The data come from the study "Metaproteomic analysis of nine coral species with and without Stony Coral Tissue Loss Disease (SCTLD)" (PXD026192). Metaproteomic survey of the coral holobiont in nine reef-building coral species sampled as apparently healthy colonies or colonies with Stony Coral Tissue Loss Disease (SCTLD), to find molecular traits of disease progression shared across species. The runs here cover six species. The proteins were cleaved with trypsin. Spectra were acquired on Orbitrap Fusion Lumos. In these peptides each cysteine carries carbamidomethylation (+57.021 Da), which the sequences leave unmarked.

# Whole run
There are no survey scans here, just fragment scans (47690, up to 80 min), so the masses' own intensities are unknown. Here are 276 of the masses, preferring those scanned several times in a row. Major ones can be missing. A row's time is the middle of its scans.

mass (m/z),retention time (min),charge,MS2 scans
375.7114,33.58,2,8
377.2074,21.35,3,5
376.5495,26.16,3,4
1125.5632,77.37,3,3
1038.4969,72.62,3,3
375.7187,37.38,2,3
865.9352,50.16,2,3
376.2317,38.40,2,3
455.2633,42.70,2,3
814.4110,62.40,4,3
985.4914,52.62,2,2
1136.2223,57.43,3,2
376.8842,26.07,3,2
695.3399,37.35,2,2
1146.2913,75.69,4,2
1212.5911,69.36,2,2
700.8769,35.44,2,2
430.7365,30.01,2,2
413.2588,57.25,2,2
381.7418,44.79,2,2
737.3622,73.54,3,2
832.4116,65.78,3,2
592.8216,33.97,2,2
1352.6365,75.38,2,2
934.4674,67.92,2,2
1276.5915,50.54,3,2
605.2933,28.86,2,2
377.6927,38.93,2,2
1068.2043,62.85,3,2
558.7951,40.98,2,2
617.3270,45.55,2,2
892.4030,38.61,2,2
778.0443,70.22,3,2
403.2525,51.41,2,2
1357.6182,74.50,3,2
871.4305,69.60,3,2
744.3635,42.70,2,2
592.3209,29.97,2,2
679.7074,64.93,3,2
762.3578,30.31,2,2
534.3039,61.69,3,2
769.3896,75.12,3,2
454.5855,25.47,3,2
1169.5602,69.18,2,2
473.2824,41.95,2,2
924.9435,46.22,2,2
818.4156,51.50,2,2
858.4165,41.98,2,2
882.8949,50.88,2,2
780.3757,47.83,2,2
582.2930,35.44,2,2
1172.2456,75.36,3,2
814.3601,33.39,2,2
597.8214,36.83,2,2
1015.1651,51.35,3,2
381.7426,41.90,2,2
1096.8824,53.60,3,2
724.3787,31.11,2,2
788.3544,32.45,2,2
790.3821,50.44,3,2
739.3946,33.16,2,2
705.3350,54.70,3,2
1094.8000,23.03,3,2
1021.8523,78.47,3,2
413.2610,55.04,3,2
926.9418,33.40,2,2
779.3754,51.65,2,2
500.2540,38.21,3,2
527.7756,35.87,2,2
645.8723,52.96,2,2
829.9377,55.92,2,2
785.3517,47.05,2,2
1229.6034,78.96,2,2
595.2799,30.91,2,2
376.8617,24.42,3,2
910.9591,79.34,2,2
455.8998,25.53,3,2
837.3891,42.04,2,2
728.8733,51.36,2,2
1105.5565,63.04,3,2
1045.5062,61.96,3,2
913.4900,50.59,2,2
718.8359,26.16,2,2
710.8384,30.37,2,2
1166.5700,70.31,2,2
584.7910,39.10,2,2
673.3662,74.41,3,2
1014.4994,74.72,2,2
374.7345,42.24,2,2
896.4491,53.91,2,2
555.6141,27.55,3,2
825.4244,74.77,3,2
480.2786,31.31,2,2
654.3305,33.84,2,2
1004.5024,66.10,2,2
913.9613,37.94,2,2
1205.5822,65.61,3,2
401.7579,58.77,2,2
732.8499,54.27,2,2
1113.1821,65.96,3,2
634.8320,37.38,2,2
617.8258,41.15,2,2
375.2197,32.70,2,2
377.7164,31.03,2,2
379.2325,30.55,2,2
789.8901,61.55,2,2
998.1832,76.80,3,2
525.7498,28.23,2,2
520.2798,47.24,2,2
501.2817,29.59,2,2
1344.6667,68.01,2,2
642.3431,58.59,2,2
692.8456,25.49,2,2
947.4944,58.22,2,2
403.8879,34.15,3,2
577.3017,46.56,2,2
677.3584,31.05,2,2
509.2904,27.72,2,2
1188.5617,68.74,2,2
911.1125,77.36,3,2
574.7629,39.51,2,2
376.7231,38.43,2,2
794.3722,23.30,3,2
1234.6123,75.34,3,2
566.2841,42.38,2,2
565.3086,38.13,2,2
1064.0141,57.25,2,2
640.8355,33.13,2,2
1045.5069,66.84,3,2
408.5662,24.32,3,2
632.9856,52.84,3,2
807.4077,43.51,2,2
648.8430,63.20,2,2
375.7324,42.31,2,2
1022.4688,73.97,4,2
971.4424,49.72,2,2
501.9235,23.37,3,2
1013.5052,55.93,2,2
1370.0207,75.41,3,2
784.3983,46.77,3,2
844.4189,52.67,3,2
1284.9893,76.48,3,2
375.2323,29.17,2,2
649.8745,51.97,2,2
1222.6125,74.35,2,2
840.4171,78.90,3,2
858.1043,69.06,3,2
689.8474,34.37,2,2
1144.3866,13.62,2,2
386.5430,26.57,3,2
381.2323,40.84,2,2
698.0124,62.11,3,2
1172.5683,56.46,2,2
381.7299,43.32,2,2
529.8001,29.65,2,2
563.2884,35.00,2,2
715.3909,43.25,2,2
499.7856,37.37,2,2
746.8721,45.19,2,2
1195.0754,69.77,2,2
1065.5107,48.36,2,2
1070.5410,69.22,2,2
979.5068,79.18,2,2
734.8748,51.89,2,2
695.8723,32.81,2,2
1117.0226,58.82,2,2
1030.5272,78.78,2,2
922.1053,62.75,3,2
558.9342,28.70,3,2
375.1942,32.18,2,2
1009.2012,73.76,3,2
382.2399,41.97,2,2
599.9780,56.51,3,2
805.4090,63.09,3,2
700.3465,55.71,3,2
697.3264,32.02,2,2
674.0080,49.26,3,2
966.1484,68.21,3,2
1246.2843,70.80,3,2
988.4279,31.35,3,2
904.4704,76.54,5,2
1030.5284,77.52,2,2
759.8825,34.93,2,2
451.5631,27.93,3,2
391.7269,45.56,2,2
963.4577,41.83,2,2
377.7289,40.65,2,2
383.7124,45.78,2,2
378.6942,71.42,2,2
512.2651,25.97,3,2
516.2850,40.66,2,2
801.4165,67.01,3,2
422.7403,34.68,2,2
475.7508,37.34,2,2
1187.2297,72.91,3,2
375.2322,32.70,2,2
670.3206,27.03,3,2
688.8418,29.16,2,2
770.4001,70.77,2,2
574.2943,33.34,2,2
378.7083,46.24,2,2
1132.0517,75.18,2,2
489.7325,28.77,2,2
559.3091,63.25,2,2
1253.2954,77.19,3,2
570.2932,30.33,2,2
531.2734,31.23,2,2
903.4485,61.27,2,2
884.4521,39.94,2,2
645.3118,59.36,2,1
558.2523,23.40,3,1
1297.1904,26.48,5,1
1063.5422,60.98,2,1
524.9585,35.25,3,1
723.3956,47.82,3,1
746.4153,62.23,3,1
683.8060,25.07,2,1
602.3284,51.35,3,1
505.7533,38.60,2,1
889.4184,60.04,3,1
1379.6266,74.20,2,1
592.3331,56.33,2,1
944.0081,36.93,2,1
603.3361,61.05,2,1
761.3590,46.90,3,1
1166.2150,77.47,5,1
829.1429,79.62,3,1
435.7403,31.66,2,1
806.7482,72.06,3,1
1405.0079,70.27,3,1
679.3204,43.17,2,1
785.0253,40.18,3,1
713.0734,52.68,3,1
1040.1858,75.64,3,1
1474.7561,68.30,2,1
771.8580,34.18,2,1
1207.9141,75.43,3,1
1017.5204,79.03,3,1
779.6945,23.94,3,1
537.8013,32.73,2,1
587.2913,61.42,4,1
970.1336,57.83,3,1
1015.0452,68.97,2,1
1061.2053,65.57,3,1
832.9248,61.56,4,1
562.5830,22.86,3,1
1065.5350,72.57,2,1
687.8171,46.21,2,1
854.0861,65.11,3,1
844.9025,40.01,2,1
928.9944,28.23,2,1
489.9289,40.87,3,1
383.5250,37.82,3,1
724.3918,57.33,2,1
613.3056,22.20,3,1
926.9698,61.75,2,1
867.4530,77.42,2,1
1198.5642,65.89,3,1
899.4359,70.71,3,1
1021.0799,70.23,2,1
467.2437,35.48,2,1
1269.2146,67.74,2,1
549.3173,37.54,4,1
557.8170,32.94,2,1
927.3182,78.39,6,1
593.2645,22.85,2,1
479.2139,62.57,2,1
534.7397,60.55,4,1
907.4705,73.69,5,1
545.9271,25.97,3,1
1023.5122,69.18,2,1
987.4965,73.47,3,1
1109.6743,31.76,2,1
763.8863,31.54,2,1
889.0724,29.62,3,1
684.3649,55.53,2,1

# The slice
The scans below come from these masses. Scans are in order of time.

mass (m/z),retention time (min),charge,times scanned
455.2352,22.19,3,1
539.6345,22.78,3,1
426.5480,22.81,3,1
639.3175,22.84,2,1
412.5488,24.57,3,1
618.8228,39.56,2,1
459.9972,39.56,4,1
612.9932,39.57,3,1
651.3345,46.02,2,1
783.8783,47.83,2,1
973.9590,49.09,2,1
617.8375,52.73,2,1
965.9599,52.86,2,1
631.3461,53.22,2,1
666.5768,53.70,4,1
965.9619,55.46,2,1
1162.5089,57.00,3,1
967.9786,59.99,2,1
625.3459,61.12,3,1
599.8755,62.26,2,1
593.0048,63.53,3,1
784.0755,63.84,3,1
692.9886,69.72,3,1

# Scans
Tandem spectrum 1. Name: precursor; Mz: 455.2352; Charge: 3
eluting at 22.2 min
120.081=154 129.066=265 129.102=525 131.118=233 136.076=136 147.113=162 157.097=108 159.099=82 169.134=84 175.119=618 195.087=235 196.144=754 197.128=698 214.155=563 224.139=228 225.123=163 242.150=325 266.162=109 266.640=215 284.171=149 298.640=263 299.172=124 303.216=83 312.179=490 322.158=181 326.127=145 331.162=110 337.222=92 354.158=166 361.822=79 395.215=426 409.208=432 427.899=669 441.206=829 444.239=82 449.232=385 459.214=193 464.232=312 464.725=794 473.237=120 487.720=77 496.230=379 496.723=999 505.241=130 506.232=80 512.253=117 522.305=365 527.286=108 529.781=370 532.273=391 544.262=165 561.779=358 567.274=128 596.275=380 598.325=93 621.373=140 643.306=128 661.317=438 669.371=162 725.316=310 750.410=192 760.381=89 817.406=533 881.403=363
Marked peaks:
m/z 129.102: GV-CO internal
m/z 157.097: GV internal
m/z 175.119: y1+
m/z 214.155: a2+
m/z 224.139: b2-H2O+
m/z 225.123: b2-NH3+
m/z 242.150: b2+
m/z 266.640: y4-CH4SO++
m/z 298.640: y4++
m/z 299.172: LQG internal
m/z 312.179: y2+
m/z 337.222: b3-H2O+
m/z 354.158: y5-H2O++
m/z 395.215: y3-CH4SO+
m/z 409.208: y7-CH4SO++
m/z 441.206: y7++
m/z 444.239: b8-H2O++
m/z 449.232: precursor-H2O+++
m/z 459.214: y3+
m/z 473.237: y8-CH4SO++
m/z 496.230: y8-H2O++
m/z 496.723: y8-NH3++
m/z 505.241: y8++
m/z 522.305: b5-H2O+
m/z 529.781: y9-CH4SO++
m/z 532.273: y4-CH4SO+
m/z 561.779: y9++
m/z 596.275: y4+
m/z 621.373: b6-H2O+
m/z 661.317: y5-CH4SO+
m/z 725.316: y5+
m/z 750.410: b7-H2O+
m/z 760.381: y6-CH4SO+
m/z 817.406: y7-CH4SO+
m/z 881.403: y7+
ID: QILQGVEHM[Oxidation]HR
Probability correct: 99%

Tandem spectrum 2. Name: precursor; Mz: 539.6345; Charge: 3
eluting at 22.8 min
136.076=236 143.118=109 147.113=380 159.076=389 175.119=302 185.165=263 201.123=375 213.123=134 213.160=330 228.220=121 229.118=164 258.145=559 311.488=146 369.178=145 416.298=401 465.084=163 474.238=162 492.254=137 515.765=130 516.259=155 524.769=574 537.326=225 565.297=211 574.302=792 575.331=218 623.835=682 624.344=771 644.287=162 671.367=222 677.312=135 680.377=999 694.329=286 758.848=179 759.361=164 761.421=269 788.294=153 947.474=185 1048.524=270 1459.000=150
Marked peaks:
m/z 147.113: y1+
m/z 159.076: b2+
m/z 185.165: VL-CO internal
m/z 201.123: VT internal
m/z 213.160: VL internal
m/z 258.145: b3+
m/z 474.238: y8++
m/z 515.765: y9-H2O++
m/z 516.259: y9-NH3++
m/z 524.769: y9++
m/z 537.326: y4+
m/z 565.297: y10-H2O++
m/z 574.302: y10++
m/z 623.835: y11++
m/z 671.367: y12-H2O++
m/z 680.377: y12++
m/z 761.421: y6+
m/z 947.474: y8+
m/z 1048.524: y9+
ID: TGVLVVTGEHSPHRK
Probability correct: 99%

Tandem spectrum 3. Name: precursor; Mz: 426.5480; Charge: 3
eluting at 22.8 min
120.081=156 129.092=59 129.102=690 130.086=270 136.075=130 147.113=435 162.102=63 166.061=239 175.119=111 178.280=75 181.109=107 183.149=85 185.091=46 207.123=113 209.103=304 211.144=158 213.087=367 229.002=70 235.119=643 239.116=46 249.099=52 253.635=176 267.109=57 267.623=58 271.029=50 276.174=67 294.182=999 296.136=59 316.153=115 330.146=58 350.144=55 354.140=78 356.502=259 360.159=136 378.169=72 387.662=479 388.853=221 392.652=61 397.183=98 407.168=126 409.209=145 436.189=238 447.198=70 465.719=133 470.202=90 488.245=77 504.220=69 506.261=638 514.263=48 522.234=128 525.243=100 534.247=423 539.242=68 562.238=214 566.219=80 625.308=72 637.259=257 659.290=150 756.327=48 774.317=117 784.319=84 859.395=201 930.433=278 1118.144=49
Marked peaks:
m/z 120.081: imm. F
m/z 129.102: y1-H2O+
m/z 130.086: y1-NH3+
m/z 147.113: y1+
m/z 183.149: a2+
m/z 211.144: b2+
m/z 294.182: y2+
m/z 296.136: HAS internal
m/z 350.144: HPD internal
m/z 354.140: SEH internal
m/z 356.502: y9+++
m/z 378.169: y6-NH3++
m/z 388.853: y10+++
m/z 409.209: y3+
m/z 465.719: y8++
m/z 506.261: y4+
m/z 522.234: PHASE internal
m/z 525.243: y9-H2O++
m/z 534.247: y9++
m/z 625.308: y5-H2O+
m/z 659.290: PHASEH internal
m/z 859.395: y7+
m/z 930.433: y8+
ID: IPHASEHPDFK
Probability correct: 99%

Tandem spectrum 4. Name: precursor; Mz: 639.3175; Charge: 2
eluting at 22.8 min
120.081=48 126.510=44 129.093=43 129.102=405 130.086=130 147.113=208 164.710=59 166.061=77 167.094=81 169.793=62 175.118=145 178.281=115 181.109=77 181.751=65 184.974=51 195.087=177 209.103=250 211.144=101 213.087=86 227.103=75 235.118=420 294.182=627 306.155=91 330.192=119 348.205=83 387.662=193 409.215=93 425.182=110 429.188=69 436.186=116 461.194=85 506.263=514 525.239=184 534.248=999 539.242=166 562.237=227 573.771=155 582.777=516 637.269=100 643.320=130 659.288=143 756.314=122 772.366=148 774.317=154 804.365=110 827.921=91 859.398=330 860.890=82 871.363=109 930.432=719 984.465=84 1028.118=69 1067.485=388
The same neutral mass as scan 3, in a different charge state and at about the same time. Recurring here: that scan's b2+, y1+, y2+, y3+, y7+, y8+ and y9++.
Marked peaks:
m/z 120.081: imm. F
m/z 129.102: y1-H2O+
m/z 130.086: y1-NH3+
m/z 147.113: y1+
m/z 181.109: HA-CO internal
m/z 209.103: HA internal
m/z 211.144: b2+
m/z 213.087: PD internal
m/z 235.118: PH internal
m/z 294.182: y2+
m/z 306.155: PHA internal
m/z 330.192: b3-H2O+
m/z 348.205: b3+
m/z 409.215: y3+
m/z 525.239: y9-H2O++
m/z 534.248: y9++
m/z 573.771: y10-H2O++
m/z 582.777: y10++
m/z 643.320: y5+
m/z 659.288: PHASEH internal
m/z 772.366: b7+
m/z 859.398: y7+
m/z 930.432: y8+
m/z 984.465: b9+
m/z 1067.485: y9+
ID: IPHASEHPDFK
Probability correct: 99%

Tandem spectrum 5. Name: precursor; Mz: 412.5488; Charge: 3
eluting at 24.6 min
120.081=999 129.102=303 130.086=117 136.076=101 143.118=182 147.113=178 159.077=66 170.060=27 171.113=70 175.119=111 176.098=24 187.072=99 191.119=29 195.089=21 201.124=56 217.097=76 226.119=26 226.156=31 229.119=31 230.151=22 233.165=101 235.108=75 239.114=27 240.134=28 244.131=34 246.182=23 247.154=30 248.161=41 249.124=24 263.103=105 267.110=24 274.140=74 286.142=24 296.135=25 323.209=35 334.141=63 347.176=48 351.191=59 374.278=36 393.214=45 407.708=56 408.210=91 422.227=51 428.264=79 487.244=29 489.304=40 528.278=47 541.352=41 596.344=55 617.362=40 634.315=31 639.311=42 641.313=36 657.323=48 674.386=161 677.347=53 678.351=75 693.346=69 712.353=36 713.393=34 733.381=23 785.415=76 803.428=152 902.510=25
Marked peaks:
m/z 120.081: imm. F
m/z 129.102: y1-H2O+
m/z 130.086: y1-NH3+
m/z 143.118: AV-CO internal
m/z 147.113: y1+
m/z 159.077: DA-CO internal
m/z 171.113: AV internal
m/z 187.072: DA internal
m/z 201.124: VE-CO internal
m/z 229.119: VE internal
m/z 235.108: a2+
m/z 244.131: DK internal
m/z 246.182: y2+
m/z 263.103: b2+
m/z 286.142: DAV internal
m/z 334.141: b3+
m/z 374.278: y3+
m/z 393.214: y8-H2O++
m/z 489.304: y4+
m/z 617.362: y6+
m/z 674.386: y7+
m/z 785.415: y8-H2O+
m/z 803.428: y8+
ID: FDAVEGGADKVK
Probability correct: 99%
Likely co-fragmented peptide: RGHAVGDIPGVR/3 at m/z 411.90, with y1+ 175.119, b3+ 351.191, b4+ 422.227, y4+ 428.264, y5+ 541.352, b7+ 693.346, y7+ 713.393

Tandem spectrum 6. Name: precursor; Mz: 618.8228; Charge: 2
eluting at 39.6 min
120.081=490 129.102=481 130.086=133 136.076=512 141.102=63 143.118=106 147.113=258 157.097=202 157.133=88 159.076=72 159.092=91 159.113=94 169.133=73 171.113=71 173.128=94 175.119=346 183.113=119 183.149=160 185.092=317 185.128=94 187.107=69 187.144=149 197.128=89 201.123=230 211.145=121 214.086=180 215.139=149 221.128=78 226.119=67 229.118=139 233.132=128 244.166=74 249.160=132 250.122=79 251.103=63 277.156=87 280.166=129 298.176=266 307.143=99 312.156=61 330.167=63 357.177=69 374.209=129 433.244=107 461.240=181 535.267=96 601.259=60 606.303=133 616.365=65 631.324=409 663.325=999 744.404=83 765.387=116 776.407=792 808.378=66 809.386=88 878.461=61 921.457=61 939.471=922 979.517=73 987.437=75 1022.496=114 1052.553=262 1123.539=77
Marked peaks:
m/z 136.076: imm. Y
m/z 143.118: LG-CO internal
m/z 157.097: a2+
m/z 171.113: LG internal
m/z 175.119: y1+
m/z 183.149: PI-CO internal
m/z 185.092: b2+
m/z 211.145: PI internal
m/z 249.160: IY-CO internal
m/z 277.156: IY internal
m/z 280.166: b3-H2O+
m/z 298.176: b3+
m/z 374.209: PIY internal
m/z 433.244: a4+
m/z 461.240: b4+
m/z 535.267: y5+
m/z 606.303: y6+
m/z 663.325: y7+
m/z 776.407: y8+
m/z 921.457: y9-H2O+
m/z 939.471: y9+
m/z 1052.553: y10+
ID: SPIYLGATAGMR
Probability correct: 99%

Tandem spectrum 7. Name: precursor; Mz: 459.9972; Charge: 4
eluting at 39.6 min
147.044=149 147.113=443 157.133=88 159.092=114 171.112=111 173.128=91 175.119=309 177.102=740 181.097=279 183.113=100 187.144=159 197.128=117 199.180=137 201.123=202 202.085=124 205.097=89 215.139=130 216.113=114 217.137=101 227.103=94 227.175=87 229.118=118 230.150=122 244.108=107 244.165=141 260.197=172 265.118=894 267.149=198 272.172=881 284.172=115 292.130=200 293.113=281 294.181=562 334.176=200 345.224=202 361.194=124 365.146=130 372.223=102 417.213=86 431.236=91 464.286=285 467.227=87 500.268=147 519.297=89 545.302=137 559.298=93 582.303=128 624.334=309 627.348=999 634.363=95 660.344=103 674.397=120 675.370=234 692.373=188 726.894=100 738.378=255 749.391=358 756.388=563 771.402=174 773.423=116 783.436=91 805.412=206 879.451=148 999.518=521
Marked peaks:
m/z 147.113: y1+
m/z 177.102: a2+
m/z 205.097: b2+
m/z 267.149: y2-NH3+
m/z 284.172: y2+
m/z 431.236: y3+
m/z 500.268: y8++
m/z 559.298: y4+
m/z 726.894: y12-NH3++
m/z 773.423: y6+
m/z 999.518: y8+
ID: GFYQLTKPETIQFHK
Probability correct: 99%

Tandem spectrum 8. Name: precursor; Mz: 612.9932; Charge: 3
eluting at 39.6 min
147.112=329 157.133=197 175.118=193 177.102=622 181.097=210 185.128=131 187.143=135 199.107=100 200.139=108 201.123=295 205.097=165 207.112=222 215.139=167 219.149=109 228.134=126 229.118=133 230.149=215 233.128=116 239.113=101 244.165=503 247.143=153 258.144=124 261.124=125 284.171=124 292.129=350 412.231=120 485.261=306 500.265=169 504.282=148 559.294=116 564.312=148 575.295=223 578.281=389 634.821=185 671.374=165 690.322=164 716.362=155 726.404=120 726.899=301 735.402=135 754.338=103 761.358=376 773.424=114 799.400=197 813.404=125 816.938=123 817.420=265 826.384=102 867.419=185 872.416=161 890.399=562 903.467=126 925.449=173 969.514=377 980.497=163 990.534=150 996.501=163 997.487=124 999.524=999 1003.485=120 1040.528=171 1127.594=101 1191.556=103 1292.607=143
The same neutral mass as scan 7, at another charge and at about the same time. Recurring here: that scan's b2+, y1+, y2+, y4+, y6+, y8+ and y8++.
Marked peaks:
m/z 147.112: y1+
m/z 177.102: a2+
m/z 205.097: b2+
m/z 284.171: y2+
m/z 500.265: y8++
m/z 559.294: y4+
m/z 564.312: y9++
m/z 671.374: y11++
m/z 716.362: PETIQF internal
m/z 726.404: y12-H2O++
m/z 726.899: y12-NH3++
m/z 735.402: y12++
m/z 773.424: y6+
m/z 816.938: y13++
m/z 999.524: y8+
ID: GFYQLTKPETIQFHK
Probability correct: 98%

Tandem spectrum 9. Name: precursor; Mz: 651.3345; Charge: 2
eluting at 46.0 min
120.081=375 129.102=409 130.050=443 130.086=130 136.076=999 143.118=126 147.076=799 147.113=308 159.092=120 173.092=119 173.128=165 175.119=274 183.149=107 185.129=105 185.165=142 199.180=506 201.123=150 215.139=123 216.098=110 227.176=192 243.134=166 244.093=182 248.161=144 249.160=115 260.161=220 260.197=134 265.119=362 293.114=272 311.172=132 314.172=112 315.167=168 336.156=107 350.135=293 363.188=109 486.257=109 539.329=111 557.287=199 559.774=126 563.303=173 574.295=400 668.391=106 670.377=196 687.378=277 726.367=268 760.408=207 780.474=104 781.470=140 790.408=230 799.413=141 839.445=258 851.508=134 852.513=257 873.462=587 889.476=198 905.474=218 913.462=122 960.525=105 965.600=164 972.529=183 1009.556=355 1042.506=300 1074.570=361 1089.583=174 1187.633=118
Marked peaks:
m/z 129.102: y1-H2O+
m/z 130.086: y1-NH3+
m/z 136.076: imm. Y
m/z 147.113: y1+
m/z 248.161: y2+
m/z 265.119: a2+
m/z 293.114: b2+
m/z 350.135: b3+
m/z 363.188: y3+
m/z 563.303: y5+
m/z 726.367: y6+
m/z 839.445: y7+
m/z 1009.556: y9+
ID: YEGILYSIDTK
Probability correct: 99%

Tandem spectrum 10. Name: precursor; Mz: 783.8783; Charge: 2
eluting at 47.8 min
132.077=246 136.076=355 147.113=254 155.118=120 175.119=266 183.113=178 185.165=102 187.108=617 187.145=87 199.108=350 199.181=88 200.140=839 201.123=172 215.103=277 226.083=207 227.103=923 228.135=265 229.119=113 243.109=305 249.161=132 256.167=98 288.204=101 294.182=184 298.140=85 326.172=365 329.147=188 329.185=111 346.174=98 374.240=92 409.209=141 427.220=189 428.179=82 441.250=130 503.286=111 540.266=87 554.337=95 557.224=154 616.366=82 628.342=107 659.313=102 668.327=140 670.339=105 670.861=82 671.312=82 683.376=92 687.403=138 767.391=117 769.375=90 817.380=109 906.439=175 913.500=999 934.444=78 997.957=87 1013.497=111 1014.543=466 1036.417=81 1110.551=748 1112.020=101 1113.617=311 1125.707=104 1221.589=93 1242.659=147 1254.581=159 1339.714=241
Marked peaks:
m/z 147.113: y1+
m/z 187.108: a2+
m/z 215.103: b2+
m/z 294.182: y2+
m/z 329.147: b3+
m/z 428.179: PSNE internal
m/z 441.250: y3+
m/z 554.337: y4+
m/z 557.224: PSNEE internal
m/z 683.376: y5+
m/z 1013.497: y8+
m/z 1110.551: y9+
m/z 1221.589: y10-NH3+
ID: DVNQPSNEELFFK
Probability correct: 99%
Likely co-fragmented peptide: NLPEVTPEALEQVK/2 at m/z 783.92, with b2+ 228.135, y3+ 374.240, y4+ 503.286, y5+ 616.366, y6+ 687.403, y8+ 913.500, y9+ 1014.543, y10+ 1113.617, y11+ 1242.659, y12+ 1339.714

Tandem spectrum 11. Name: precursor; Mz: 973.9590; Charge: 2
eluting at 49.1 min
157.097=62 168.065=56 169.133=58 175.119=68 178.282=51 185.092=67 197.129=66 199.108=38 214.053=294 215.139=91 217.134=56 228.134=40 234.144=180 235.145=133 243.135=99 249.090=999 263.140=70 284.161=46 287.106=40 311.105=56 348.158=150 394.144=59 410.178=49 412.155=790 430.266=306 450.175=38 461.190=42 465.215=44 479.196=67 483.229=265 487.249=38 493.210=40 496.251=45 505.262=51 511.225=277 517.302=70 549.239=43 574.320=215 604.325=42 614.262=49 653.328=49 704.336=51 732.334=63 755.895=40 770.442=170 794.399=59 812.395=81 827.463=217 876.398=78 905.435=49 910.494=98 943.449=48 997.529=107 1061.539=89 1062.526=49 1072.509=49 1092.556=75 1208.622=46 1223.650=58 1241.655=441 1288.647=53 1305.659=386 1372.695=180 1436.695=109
Marked peaks:
m/z 157.097: VG internal
m/z 169.133: PV-CO internal
m/z 185.092: b2-CH4SO+
m/z 197.129: PV internal
m/z 234.144: y2+
m/z 235.145: YV-CO internal
m/z 249.090: b2+
m/z 263.140: YV internal
m/z 284.161: SPV internal
m/z 311.105: M[Oxidation]Y internal
m/z 348.158: b3-CH4SO+
m/z 394.144: b3-H2O+
m/z 410.178: M[Oxidation]YV internal
m/z 412.155: b3+
m/z 430.266: y4+
m/z 479.196: PFSM[Oxidation] internal
m/z 483.229: a4+
m/z 493.210: b4-H2O+
m/z 511.225: b4+
m/z 517.302: y5+
m/z 574.320: y6+
m/z 653.328: y13++
m/z 770.442: y8+
m/z 827.463: y9+
m/z 997.529: y11-CH4SO+
m/z 1061.539: y11+
m/z 1241.655: y13-CH4SO+
m/z 1288.647: y13-NH3+
m/z 1305.659: y13+
m/z 1372.695: y14-CH4SO+
m/z 1436.695: y14+
ID: TM[Oxidation]YVMPFSM[Oxidation]GPVGSPVSK
Probability correct: 99%

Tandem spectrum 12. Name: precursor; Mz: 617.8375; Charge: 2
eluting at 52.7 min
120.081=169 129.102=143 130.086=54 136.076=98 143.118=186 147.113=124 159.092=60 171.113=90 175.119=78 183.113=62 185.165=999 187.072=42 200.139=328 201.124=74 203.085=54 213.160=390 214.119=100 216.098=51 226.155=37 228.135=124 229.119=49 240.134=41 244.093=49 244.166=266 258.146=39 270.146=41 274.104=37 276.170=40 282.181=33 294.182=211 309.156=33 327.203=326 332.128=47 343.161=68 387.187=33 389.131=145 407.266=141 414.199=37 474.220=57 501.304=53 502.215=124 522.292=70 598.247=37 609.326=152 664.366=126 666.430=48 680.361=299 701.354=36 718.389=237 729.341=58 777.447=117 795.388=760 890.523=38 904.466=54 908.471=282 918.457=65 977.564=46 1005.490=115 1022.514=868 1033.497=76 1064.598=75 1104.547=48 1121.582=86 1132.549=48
Marked peaks:
m/z 120.081: imm. F
m/z 129.102: y1-H2O+
m/z 130.086: y1-NH3+
m/z 147.113: y1+
m/z 185.165: a2+
m/z 187.072: DA internal
m/z 200.139: NI-CO internal
m/z 201.124: ID-CO internal
m/z 213.160: b2+
m/z 214.119: VN internal
m/z 228.135: NI internal
m/z 229.119: ID internal
m/z 274.104: DAS internal
m/z 276.170: y2-H2O+
m/z 294.182: y2+
m/z 327.203: b3+
m/z 343.161: NID internal
m/z 387.187: IDAS internal
m/z 389.131: DASD internal
m/z 407.266: y3+
m/z 414.199: NIDA internal
m/z 522.292: y4+
m/z 609.326: y5+
m/z 680.361: y6+
m/z 795.388: y7+
m/z 908.471: y8+
m/z 1005.490: y9-NH3+
m/z 1022.514: y9+
m/z 1104.547: y10-NH3+
m/z 1121.582: y10+
ID: LVNIDASDIFK
Probability correct: 99%
Likely co-fragmented peptide: GLSSLLYGSIPK/2 at m/z 617.86, with b2+ 171.113, y2+ 244.166, b3+ 258.146, y5+ 501.304, y6+ 664.366, y7+ 777.447, y9+ 977.564, y10+ 1064.598

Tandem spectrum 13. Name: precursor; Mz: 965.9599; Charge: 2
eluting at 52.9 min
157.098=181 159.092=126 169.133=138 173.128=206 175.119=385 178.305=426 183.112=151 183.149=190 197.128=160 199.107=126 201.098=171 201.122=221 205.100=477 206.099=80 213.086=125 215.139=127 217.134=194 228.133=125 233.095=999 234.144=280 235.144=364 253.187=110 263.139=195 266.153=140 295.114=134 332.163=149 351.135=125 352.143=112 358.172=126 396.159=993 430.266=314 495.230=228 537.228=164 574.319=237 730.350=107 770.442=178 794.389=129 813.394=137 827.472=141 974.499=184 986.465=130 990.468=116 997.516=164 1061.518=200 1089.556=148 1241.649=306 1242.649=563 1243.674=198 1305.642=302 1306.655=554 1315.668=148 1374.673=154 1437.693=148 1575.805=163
Compared with scan 11, the neutral mass is about 16.00 Da lighter. The peaks in common include that scan's y2+, y4+, y6+, y8+, y9+, y11+ and y13+. Moved by the same mass: scan 11's b2+ to 233.095, b3+ to 396.159, b4+ to 495.230.
Marked peaks:
m/z 205.100: a2+
m/z 233.095: b2+
m/z 234.144: y2+
m/z 332.163: PFS internal
m/z 396.159: b3+
m/z 430.266: y4+
m/z 495.230: b4+
m/z 574.319: y6+
m/z 770.442: y8+
m/z 827.472: y9+
m/z 974.499: y10+
m/z 1061.518: y11+
m/z 1241.649: y13-CH4SO+
m/z 1305.642: y13+
ID: TMYVMPFSM[Oxidation]GPVGSPVSK
Probability correct: 99%

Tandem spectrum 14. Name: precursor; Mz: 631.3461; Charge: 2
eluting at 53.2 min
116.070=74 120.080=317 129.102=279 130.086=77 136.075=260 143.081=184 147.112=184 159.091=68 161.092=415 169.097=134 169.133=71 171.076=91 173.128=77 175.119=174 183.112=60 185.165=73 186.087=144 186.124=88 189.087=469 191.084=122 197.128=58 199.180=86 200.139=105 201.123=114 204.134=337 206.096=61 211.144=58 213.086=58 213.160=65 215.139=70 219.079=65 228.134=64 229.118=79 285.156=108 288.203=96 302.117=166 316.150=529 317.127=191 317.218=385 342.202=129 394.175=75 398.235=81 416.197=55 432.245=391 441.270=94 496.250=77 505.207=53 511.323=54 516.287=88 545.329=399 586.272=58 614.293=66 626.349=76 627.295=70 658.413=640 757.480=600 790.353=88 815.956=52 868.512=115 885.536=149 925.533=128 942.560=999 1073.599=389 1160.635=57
Marked peaks:
m/z 129.102: y1-H2O+
m/z 130.086: y1-NH3+
m/z 147.112: y1+
m/z 161.092: a2+
m/z 171.076: b2-H2O+
m/z 185.165: VL-CO internal
m/z 186.087: GQ internal
m/z 186.124: y2-H2O+
m/z 189.087: b2+
m/z 191.084: SM-CO internal
m/z 200.139: QV-CO internal
m/z 201.123: LD-CO internal
m/z 204.134: y2+
m/z 213.160: VL internal
m/z 219.079: SM internal
m/z 228.134: QV internal
m/z 229.118: LD internal
m/z 285.156: GQV internal
m/z 302.117: b3-H2O+
m/z 317.127: MGQ internal
m/z 317.218: y3+
m/z 342.202: LLD internal
m/z 416.197: MGQV internal
m/z 432.245: y4+
m/z 441.270: VLLD internal
m/z 505.207: b5+
m/z 545.329: y5+
m/z 658.413: y6+
m/z 757.480: y7+
m/z 868.512: y8-NH3+
m/z 885.536: y8+
m/z 925.533: y9-NH3+
m/z 942.560: y9+
m/z 1073.599: y10+
m/z 1160.635: y11+
ID: TSMGQVLLDLGK
Probability correct: 99%

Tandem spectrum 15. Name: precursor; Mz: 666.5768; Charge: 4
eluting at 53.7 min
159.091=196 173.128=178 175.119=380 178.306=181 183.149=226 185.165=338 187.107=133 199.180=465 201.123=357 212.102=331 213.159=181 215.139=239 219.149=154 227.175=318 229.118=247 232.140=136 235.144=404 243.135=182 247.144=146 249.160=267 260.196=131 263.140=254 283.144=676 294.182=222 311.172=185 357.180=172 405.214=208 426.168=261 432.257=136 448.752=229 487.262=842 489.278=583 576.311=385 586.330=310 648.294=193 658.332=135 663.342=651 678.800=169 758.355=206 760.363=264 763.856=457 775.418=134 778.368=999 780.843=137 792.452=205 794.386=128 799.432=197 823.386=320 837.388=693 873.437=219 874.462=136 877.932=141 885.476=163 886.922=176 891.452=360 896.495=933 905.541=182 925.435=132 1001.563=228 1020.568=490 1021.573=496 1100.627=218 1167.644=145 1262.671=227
Marked peaks:
m/z 175.119: y1+
m/z 232.140: y2+
m/z 432.257: y4+
m/z 489.278: y5+
m/z 576.311: y6+
m/z 663.342: y7+
m/z 760.363: y8-H2O+
m/z 763.856: b13++
m/z 778.368: y8+
m/z 837.388: b14++
m/z 873.437: y9-H2O+
m/z 886.922: b15++
m/z 891.452: y9+
ID: PCDKECRPIVDVGFVIDSSGSIGR
Probability correct: 90%

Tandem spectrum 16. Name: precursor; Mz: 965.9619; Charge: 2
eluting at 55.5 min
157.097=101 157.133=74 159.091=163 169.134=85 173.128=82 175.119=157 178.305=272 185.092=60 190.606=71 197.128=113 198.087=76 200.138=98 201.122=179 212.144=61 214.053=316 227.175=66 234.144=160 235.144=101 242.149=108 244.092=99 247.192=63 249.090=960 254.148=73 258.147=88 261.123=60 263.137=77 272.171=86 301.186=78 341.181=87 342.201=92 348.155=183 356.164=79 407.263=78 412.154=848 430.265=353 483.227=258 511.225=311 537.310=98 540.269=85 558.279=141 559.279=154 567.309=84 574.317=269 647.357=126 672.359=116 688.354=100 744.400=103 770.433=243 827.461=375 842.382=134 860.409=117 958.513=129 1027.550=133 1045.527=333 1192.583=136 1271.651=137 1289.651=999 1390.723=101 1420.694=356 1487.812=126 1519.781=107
The same precursor as scan 13, but 3 min later. A modification may sit on another residue here, which would move the fragments between the two sites. Shared peaks include scan 13's y2+, y4+, y6+, y8+ and y9+.
Marked peaks:
m/z 157.097: VG internal
m/z 169.134: PV-CO internal
m/z 185.092: b2-CH4SO+
m/z 197.128: PV internal
m/z 234.144: y2+
m/z 235.144: YV-CO internal
m/z 249.090: b2+
m/z 254.148: GPV internal
m/z 263.137: YV internal
m/z 341.181: PVGS internal
m/z 348.155: b3-CH4SO+
m/z 412.154: b3+
m/z 430.265: y4+
m/z 483.227: a4+
m/z 511.225: b4+
m/z 574.317: y6+
m/z 770.433: y8+
m/z 827.461: y9+
m/z 958.513: y10+
m/z 1045.527: y11+
m/z 1192.583: y12+
m/z 1271.651: y13-H2O+
m/z 1289.651: y13+
m/z 1420.694: y14+
m/z 1519.781: y15+
ID: TM[Oxidation]YVMPFSMGPVGSPVSK
Probability correct: 99%

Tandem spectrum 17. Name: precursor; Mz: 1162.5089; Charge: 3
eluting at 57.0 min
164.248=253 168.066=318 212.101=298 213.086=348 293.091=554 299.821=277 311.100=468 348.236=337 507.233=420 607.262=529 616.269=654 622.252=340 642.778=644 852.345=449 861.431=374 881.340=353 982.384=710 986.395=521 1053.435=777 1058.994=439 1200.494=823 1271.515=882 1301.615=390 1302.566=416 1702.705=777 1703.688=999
Marked peaks:
m/z 212.101: b2-H2O+
m/z 213.086: b2-NH3+
m/z 507.233: y4+
m/z 607.262: b11-NH3++
m/z 622.252: y5+
m/z 642.778: b12-NH3++
m/z 852.345: y16++
m/z 881.340: y8+
m/z 982.384: y9+
m/z 986.395: b9-NH3+
m/z 1053.435: y10+
m/z 1200.494: y11+
m/z 1271.515: y12+
m/z 1302.566: b24++
m/z 1703.688: y16+
ID: QTFTGHESDINAVAYFPN[Deamidated]GYAFATGSDDATCR as its M+1 isotope
Probability correct: 75%
Next best: QTFTGHESDIN[Deamidated]AVAYFPNGYAFATGSDDATCR as its M+1 isotope (15%)

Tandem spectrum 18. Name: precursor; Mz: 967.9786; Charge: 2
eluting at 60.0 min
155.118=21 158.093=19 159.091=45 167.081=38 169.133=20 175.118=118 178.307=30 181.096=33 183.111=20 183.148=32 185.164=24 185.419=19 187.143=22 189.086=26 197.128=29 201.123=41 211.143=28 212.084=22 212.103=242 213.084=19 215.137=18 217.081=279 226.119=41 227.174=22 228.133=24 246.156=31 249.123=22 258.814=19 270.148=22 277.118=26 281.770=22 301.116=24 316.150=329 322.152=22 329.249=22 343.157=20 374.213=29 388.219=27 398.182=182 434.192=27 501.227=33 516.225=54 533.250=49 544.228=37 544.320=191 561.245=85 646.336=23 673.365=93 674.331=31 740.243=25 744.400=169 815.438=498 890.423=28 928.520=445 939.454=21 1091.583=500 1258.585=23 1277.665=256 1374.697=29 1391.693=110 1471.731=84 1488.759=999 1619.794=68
Marked peaks:
m/z 158.093: y1-NH3+
m/z 159.091: imm. W
m/z 175.118: y1+
m/z 189.086: a2+
m/z 212.103: PN internal
m/z 217.081: b2+
m/z 246.156: y2+
m/z 316.150: b3+
m/z 374.213: y3+
m/z 398.182: PNW internal
m/z 544.320: y5+
m/z 561.245: PNWY internal
m/z 673.365: y6+
m/z 674.331: PNWYI internal
m/z 744.400: y7+
m/z 815.438: y8+
m/z 928.520: y9+
m/z 1091.583: y10+
m/z 1277.665: y11+
m/z 1391.693: y12+
m/z 1471.731: y13-NH3+
m/z 1488.759: y13+
m/z 1619.794: y14+
ID: TDVMPNWYIAAEGLQAR
Probability correct: 99%

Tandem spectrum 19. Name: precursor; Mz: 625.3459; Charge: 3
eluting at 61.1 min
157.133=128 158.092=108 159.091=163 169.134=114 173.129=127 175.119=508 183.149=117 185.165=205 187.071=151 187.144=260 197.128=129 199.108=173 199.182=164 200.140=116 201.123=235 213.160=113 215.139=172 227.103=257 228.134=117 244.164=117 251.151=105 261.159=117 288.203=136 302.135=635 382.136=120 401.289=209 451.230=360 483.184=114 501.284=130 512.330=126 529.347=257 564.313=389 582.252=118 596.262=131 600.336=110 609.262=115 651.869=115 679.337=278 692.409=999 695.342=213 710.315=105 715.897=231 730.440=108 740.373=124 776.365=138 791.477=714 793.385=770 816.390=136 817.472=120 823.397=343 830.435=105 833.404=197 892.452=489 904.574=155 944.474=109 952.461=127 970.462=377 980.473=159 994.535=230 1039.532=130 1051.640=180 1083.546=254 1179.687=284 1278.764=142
Marked peaks:
m/z 158.092: y1-NH3+
m/z 175.119: y1+
m/z 185.165: LV-CO internal
m/z 187.144: a2+
m/z 197.128: b2-H2O+
m/z 200.140: VQ-CO internal
m/z 213.160: LV internal
m/z 215.139: b2+
m/z 228.134: VQ internal
m/z 261.159: FL internal
m/z 288.203: y2+
m/z 382.136: DEH internal
m/z 401.289: y3+
m/z 483.184: TDEH internal
m/z 529.347: y4+
m/z 596.262: b5+
m/z 692.409: y5+
m/z 695.342: b6+
m/z 791.477: y6+
m/z 823.397: b7+
m/z 952.461: b8-H2O+
m/z 970.462: b8+
m/z 1051.640: y8+
m/z 1083.546: b9+
m/z 1179.687: y9+
m/z 1278.764: y10+
ID: LTDEHVQFLVYQILR
Probability correct: 99%

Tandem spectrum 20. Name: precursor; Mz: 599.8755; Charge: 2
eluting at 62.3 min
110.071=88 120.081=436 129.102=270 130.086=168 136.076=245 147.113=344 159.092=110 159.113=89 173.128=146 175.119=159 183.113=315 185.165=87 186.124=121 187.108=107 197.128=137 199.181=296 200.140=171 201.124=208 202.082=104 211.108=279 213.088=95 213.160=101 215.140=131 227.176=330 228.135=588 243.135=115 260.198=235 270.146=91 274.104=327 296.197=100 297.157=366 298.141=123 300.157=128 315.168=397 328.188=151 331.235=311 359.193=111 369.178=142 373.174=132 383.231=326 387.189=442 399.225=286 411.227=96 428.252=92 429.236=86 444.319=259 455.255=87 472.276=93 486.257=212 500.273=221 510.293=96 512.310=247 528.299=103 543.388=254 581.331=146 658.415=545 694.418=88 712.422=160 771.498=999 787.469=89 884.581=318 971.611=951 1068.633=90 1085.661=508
Marked peaks:
m/z 129.102: y1-H2O+
m/z 130.086: y1-NH3+
m/z 147.113: y1+
m/z 173.128: SL-CO internal
m/z 183.113: SL-H2O internal
m/z 185.165: VL-CO internal
m/z 199.181: LL-CO internal
m/z 200.140: a2+
m/z 201.124: SL internal
m/z 202.082: NS internal
m/z 211.108: b2-NH3+
m/z 213.160: VL internal
m/z 227.176: LL internal
m/z 228.135: b2+
m/z 260.198: y2+
m/z 297.157: b3-H2O+
m/z 298.141: b3-NH3+
m/z 315.168: b3+
m/z 328.188: LDV internal
m/z 331.235: y3+
m/z 399.225: DVLA internal
m/z 411.227: b4-NH3+
m/z 428.252: b4+
m/z 429.236: SLLD internal
m/z 444.319: y4+
m/z 543.388: y5+
m/z 658.415: y6+
m/z 771.498: y7+
m/z 884.581: y8+
m/z 971.611: y9+
m/z 1068.633: y10-NH3+
m/z 1085.661: y10+
ID: INSLLDVLAIK
Probability correct: 99%

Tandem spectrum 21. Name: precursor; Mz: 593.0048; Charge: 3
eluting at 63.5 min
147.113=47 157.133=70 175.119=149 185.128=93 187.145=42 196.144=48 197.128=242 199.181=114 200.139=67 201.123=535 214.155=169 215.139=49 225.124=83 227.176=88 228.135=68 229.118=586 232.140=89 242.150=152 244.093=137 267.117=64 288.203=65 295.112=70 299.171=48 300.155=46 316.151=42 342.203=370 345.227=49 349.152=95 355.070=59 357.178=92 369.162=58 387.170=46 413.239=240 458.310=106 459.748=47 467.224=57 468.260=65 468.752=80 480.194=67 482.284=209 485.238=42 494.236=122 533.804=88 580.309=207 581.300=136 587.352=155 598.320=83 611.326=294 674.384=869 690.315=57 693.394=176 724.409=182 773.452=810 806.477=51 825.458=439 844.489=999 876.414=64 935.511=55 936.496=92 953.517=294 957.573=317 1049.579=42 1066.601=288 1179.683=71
Marked peaks:
m/z 175.119: y1+
m/z 214.155: a2+
m/z 225.124: b2-NH3+
m/z 242.150: b2+
m/z 288.203: y2+
m/z 300.155: LEG internal
m/z 357.178: IEN internal
m/z 467.224: b4-H2O+
m/z 468.260: y8-H2O++
m/z 468.752: y8-NH3++
m/z 482.284: y4+
m/z 485.238: b4+
m/z 533.804: y9++
m/z 580.309: b5-H2O+
m/z 598.320: b5+
m/z 611.326: y5+
m/z 693.394: b6-H2O+
m/z 724.409: y6+
m/z 806.477: b7-H2O+
m/z 825.458: y7+
m/z 935.511: b8-NH3+
m/z 936.496: y8-NH3+
m/z 953.517: y8+
m/z 1049.579: y9-NH3+
m/z 1066.601: y9+
m/z 1179.683: y10+
ID: QIENIILQTLEGHLR
Probability correct: 99%

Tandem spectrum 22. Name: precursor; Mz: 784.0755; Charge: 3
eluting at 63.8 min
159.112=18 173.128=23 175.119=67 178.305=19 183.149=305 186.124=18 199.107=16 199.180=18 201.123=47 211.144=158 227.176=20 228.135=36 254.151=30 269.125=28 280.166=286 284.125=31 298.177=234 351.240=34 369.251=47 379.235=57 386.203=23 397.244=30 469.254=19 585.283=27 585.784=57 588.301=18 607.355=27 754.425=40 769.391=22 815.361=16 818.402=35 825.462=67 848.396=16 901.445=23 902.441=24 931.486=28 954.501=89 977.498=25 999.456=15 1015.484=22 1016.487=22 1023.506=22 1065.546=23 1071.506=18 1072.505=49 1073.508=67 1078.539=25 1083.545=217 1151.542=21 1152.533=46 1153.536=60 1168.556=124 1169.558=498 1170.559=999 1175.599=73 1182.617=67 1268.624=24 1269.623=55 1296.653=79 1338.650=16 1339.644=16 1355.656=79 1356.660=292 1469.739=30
Marked peaks:
m/z 199.180: a2+
m/z 227.176: b2+
m/z 588.301: y10++
m/z 818.402: b7+
m/z 931.486: b8+
m/z 977.498: y8+
m/z 1078.539: y9+
m/z 1175.599: b10+
ID: ILYEGQNIMIPTMENLE[Methyl]VTK
Probability correct: 20%
Next best: ILYEGQNIMIPTME[Methyl]NLEVTK (20%)

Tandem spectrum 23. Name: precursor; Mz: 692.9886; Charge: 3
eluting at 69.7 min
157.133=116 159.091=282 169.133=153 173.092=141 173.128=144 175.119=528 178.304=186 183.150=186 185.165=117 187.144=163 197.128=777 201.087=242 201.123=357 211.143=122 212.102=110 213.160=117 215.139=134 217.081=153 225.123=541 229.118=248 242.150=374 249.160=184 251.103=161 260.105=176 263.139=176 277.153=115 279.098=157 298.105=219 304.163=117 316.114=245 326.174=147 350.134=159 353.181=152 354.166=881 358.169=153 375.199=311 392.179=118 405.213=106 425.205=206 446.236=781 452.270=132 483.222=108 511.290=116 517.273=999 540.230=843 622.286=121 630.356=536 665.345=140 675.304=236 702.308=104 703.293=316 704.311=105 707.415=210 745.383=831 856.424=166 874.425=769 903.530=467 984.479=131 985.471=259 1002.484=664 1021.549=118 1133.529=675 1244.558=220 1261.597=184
Marked peaks:
m/z 173.092: EA-CO internal
m/z 175.119: y1+
m/z 197.128: a2+
m/z 201.087: EA internal
m/z 201.123: DL-CO internal
m/z 225.123: b2+
m/z 229.118: DL internal
m/z 242.150: LQ internal
m/z 249.160: YL-CO internal
m/z 251.103: DY-CO internal
m/z 260.105: QM internal
m/z 277.153: YL internal
m/z 279.098: DY internal
m/z 298.105: EAD-H2O internal
m/z 304.163: y2+
m/z 316.114: EAD internal
m/z 326.174: a3+
m/z 350.134: ADY internal
m/z 354.166: b3+
m/z 358.169: y3-NH3+
m/z 375.199: y3+
m/z 392.179: DYL internal
m/z 405.213: YLQ internal
m/z 425.205: b4+
m/z 446.236: y4+
m/z 517.273: y5+
m/z 540.230: b5+
m/z 622.286: y11-H2O++
m/z 630.356: y6+
m/z 703.293: b6+
m/z 745.383: y7+
m/z 856.424: y8-H2O+
m/z 874.425: y8+
m/z 984.479: y9-H2O+
m/z 1002.484: y9+
m/z 1133.529: y10+
m/z 1244.558: y11-NH3+
ID: [Gln->pyro-Glu]-QLEADYLQMQEDLAAAER
Probability correct: 99%

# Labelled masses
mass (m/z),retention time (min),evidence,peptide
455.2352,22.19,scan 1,QILQGVEHM[Oxidation]HR
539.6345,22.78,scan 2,TGVLVVTGEHSPHRK
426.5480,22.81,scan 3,IPHASEHPDFK
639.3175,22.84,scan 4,IPHASEHPDFK
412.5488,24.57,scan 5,FDAVEGGADKVK
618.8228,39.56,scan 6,SPIYLGATAGMR
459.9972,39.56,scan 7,GFYQLTKPETIQFHK
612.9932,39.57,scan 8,GFYQLTKPETIQFHK
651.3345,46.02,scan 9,YEGILYSIDTK
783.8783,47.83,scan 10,DVNQPSNEELFFK
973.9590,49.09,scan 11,TM[Oxidation]YVMPFSM[Oxidation]GPVGSPVSK
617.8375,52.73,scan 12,LVNIDASDIFK
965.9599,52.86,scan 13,TMYVMPFSM[Oxidation]GPVGSPVSK
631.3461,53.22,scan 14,TSMGQVLLDLGK
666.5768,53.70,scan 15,PCDKECRPIVDVGFVIDSSGSIGR
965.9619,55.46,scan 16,TM[Oxidation]YVMPFSMGPVGSPVSK
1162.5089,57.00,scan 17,QTFTGHESDINAVAYFPN[Deamidated]GYAFATGSDDATCR as its M+1 isotope (uncertain)
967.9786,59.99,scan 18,TDVMPNWYIAAEGLQAR
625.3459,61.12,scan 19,LTDEHVQFLVYQILR
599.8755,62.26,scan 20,INSLLDVLAIK
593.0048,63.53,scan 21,QIENIILQTLEGHLR
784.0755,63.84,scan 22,ILYEGQNIMIPTMENLE[Methyl]VTK (only a guess)
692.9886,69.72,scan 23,[Gln->pyro-Glu]-QLEADYLQMQEDLAAAER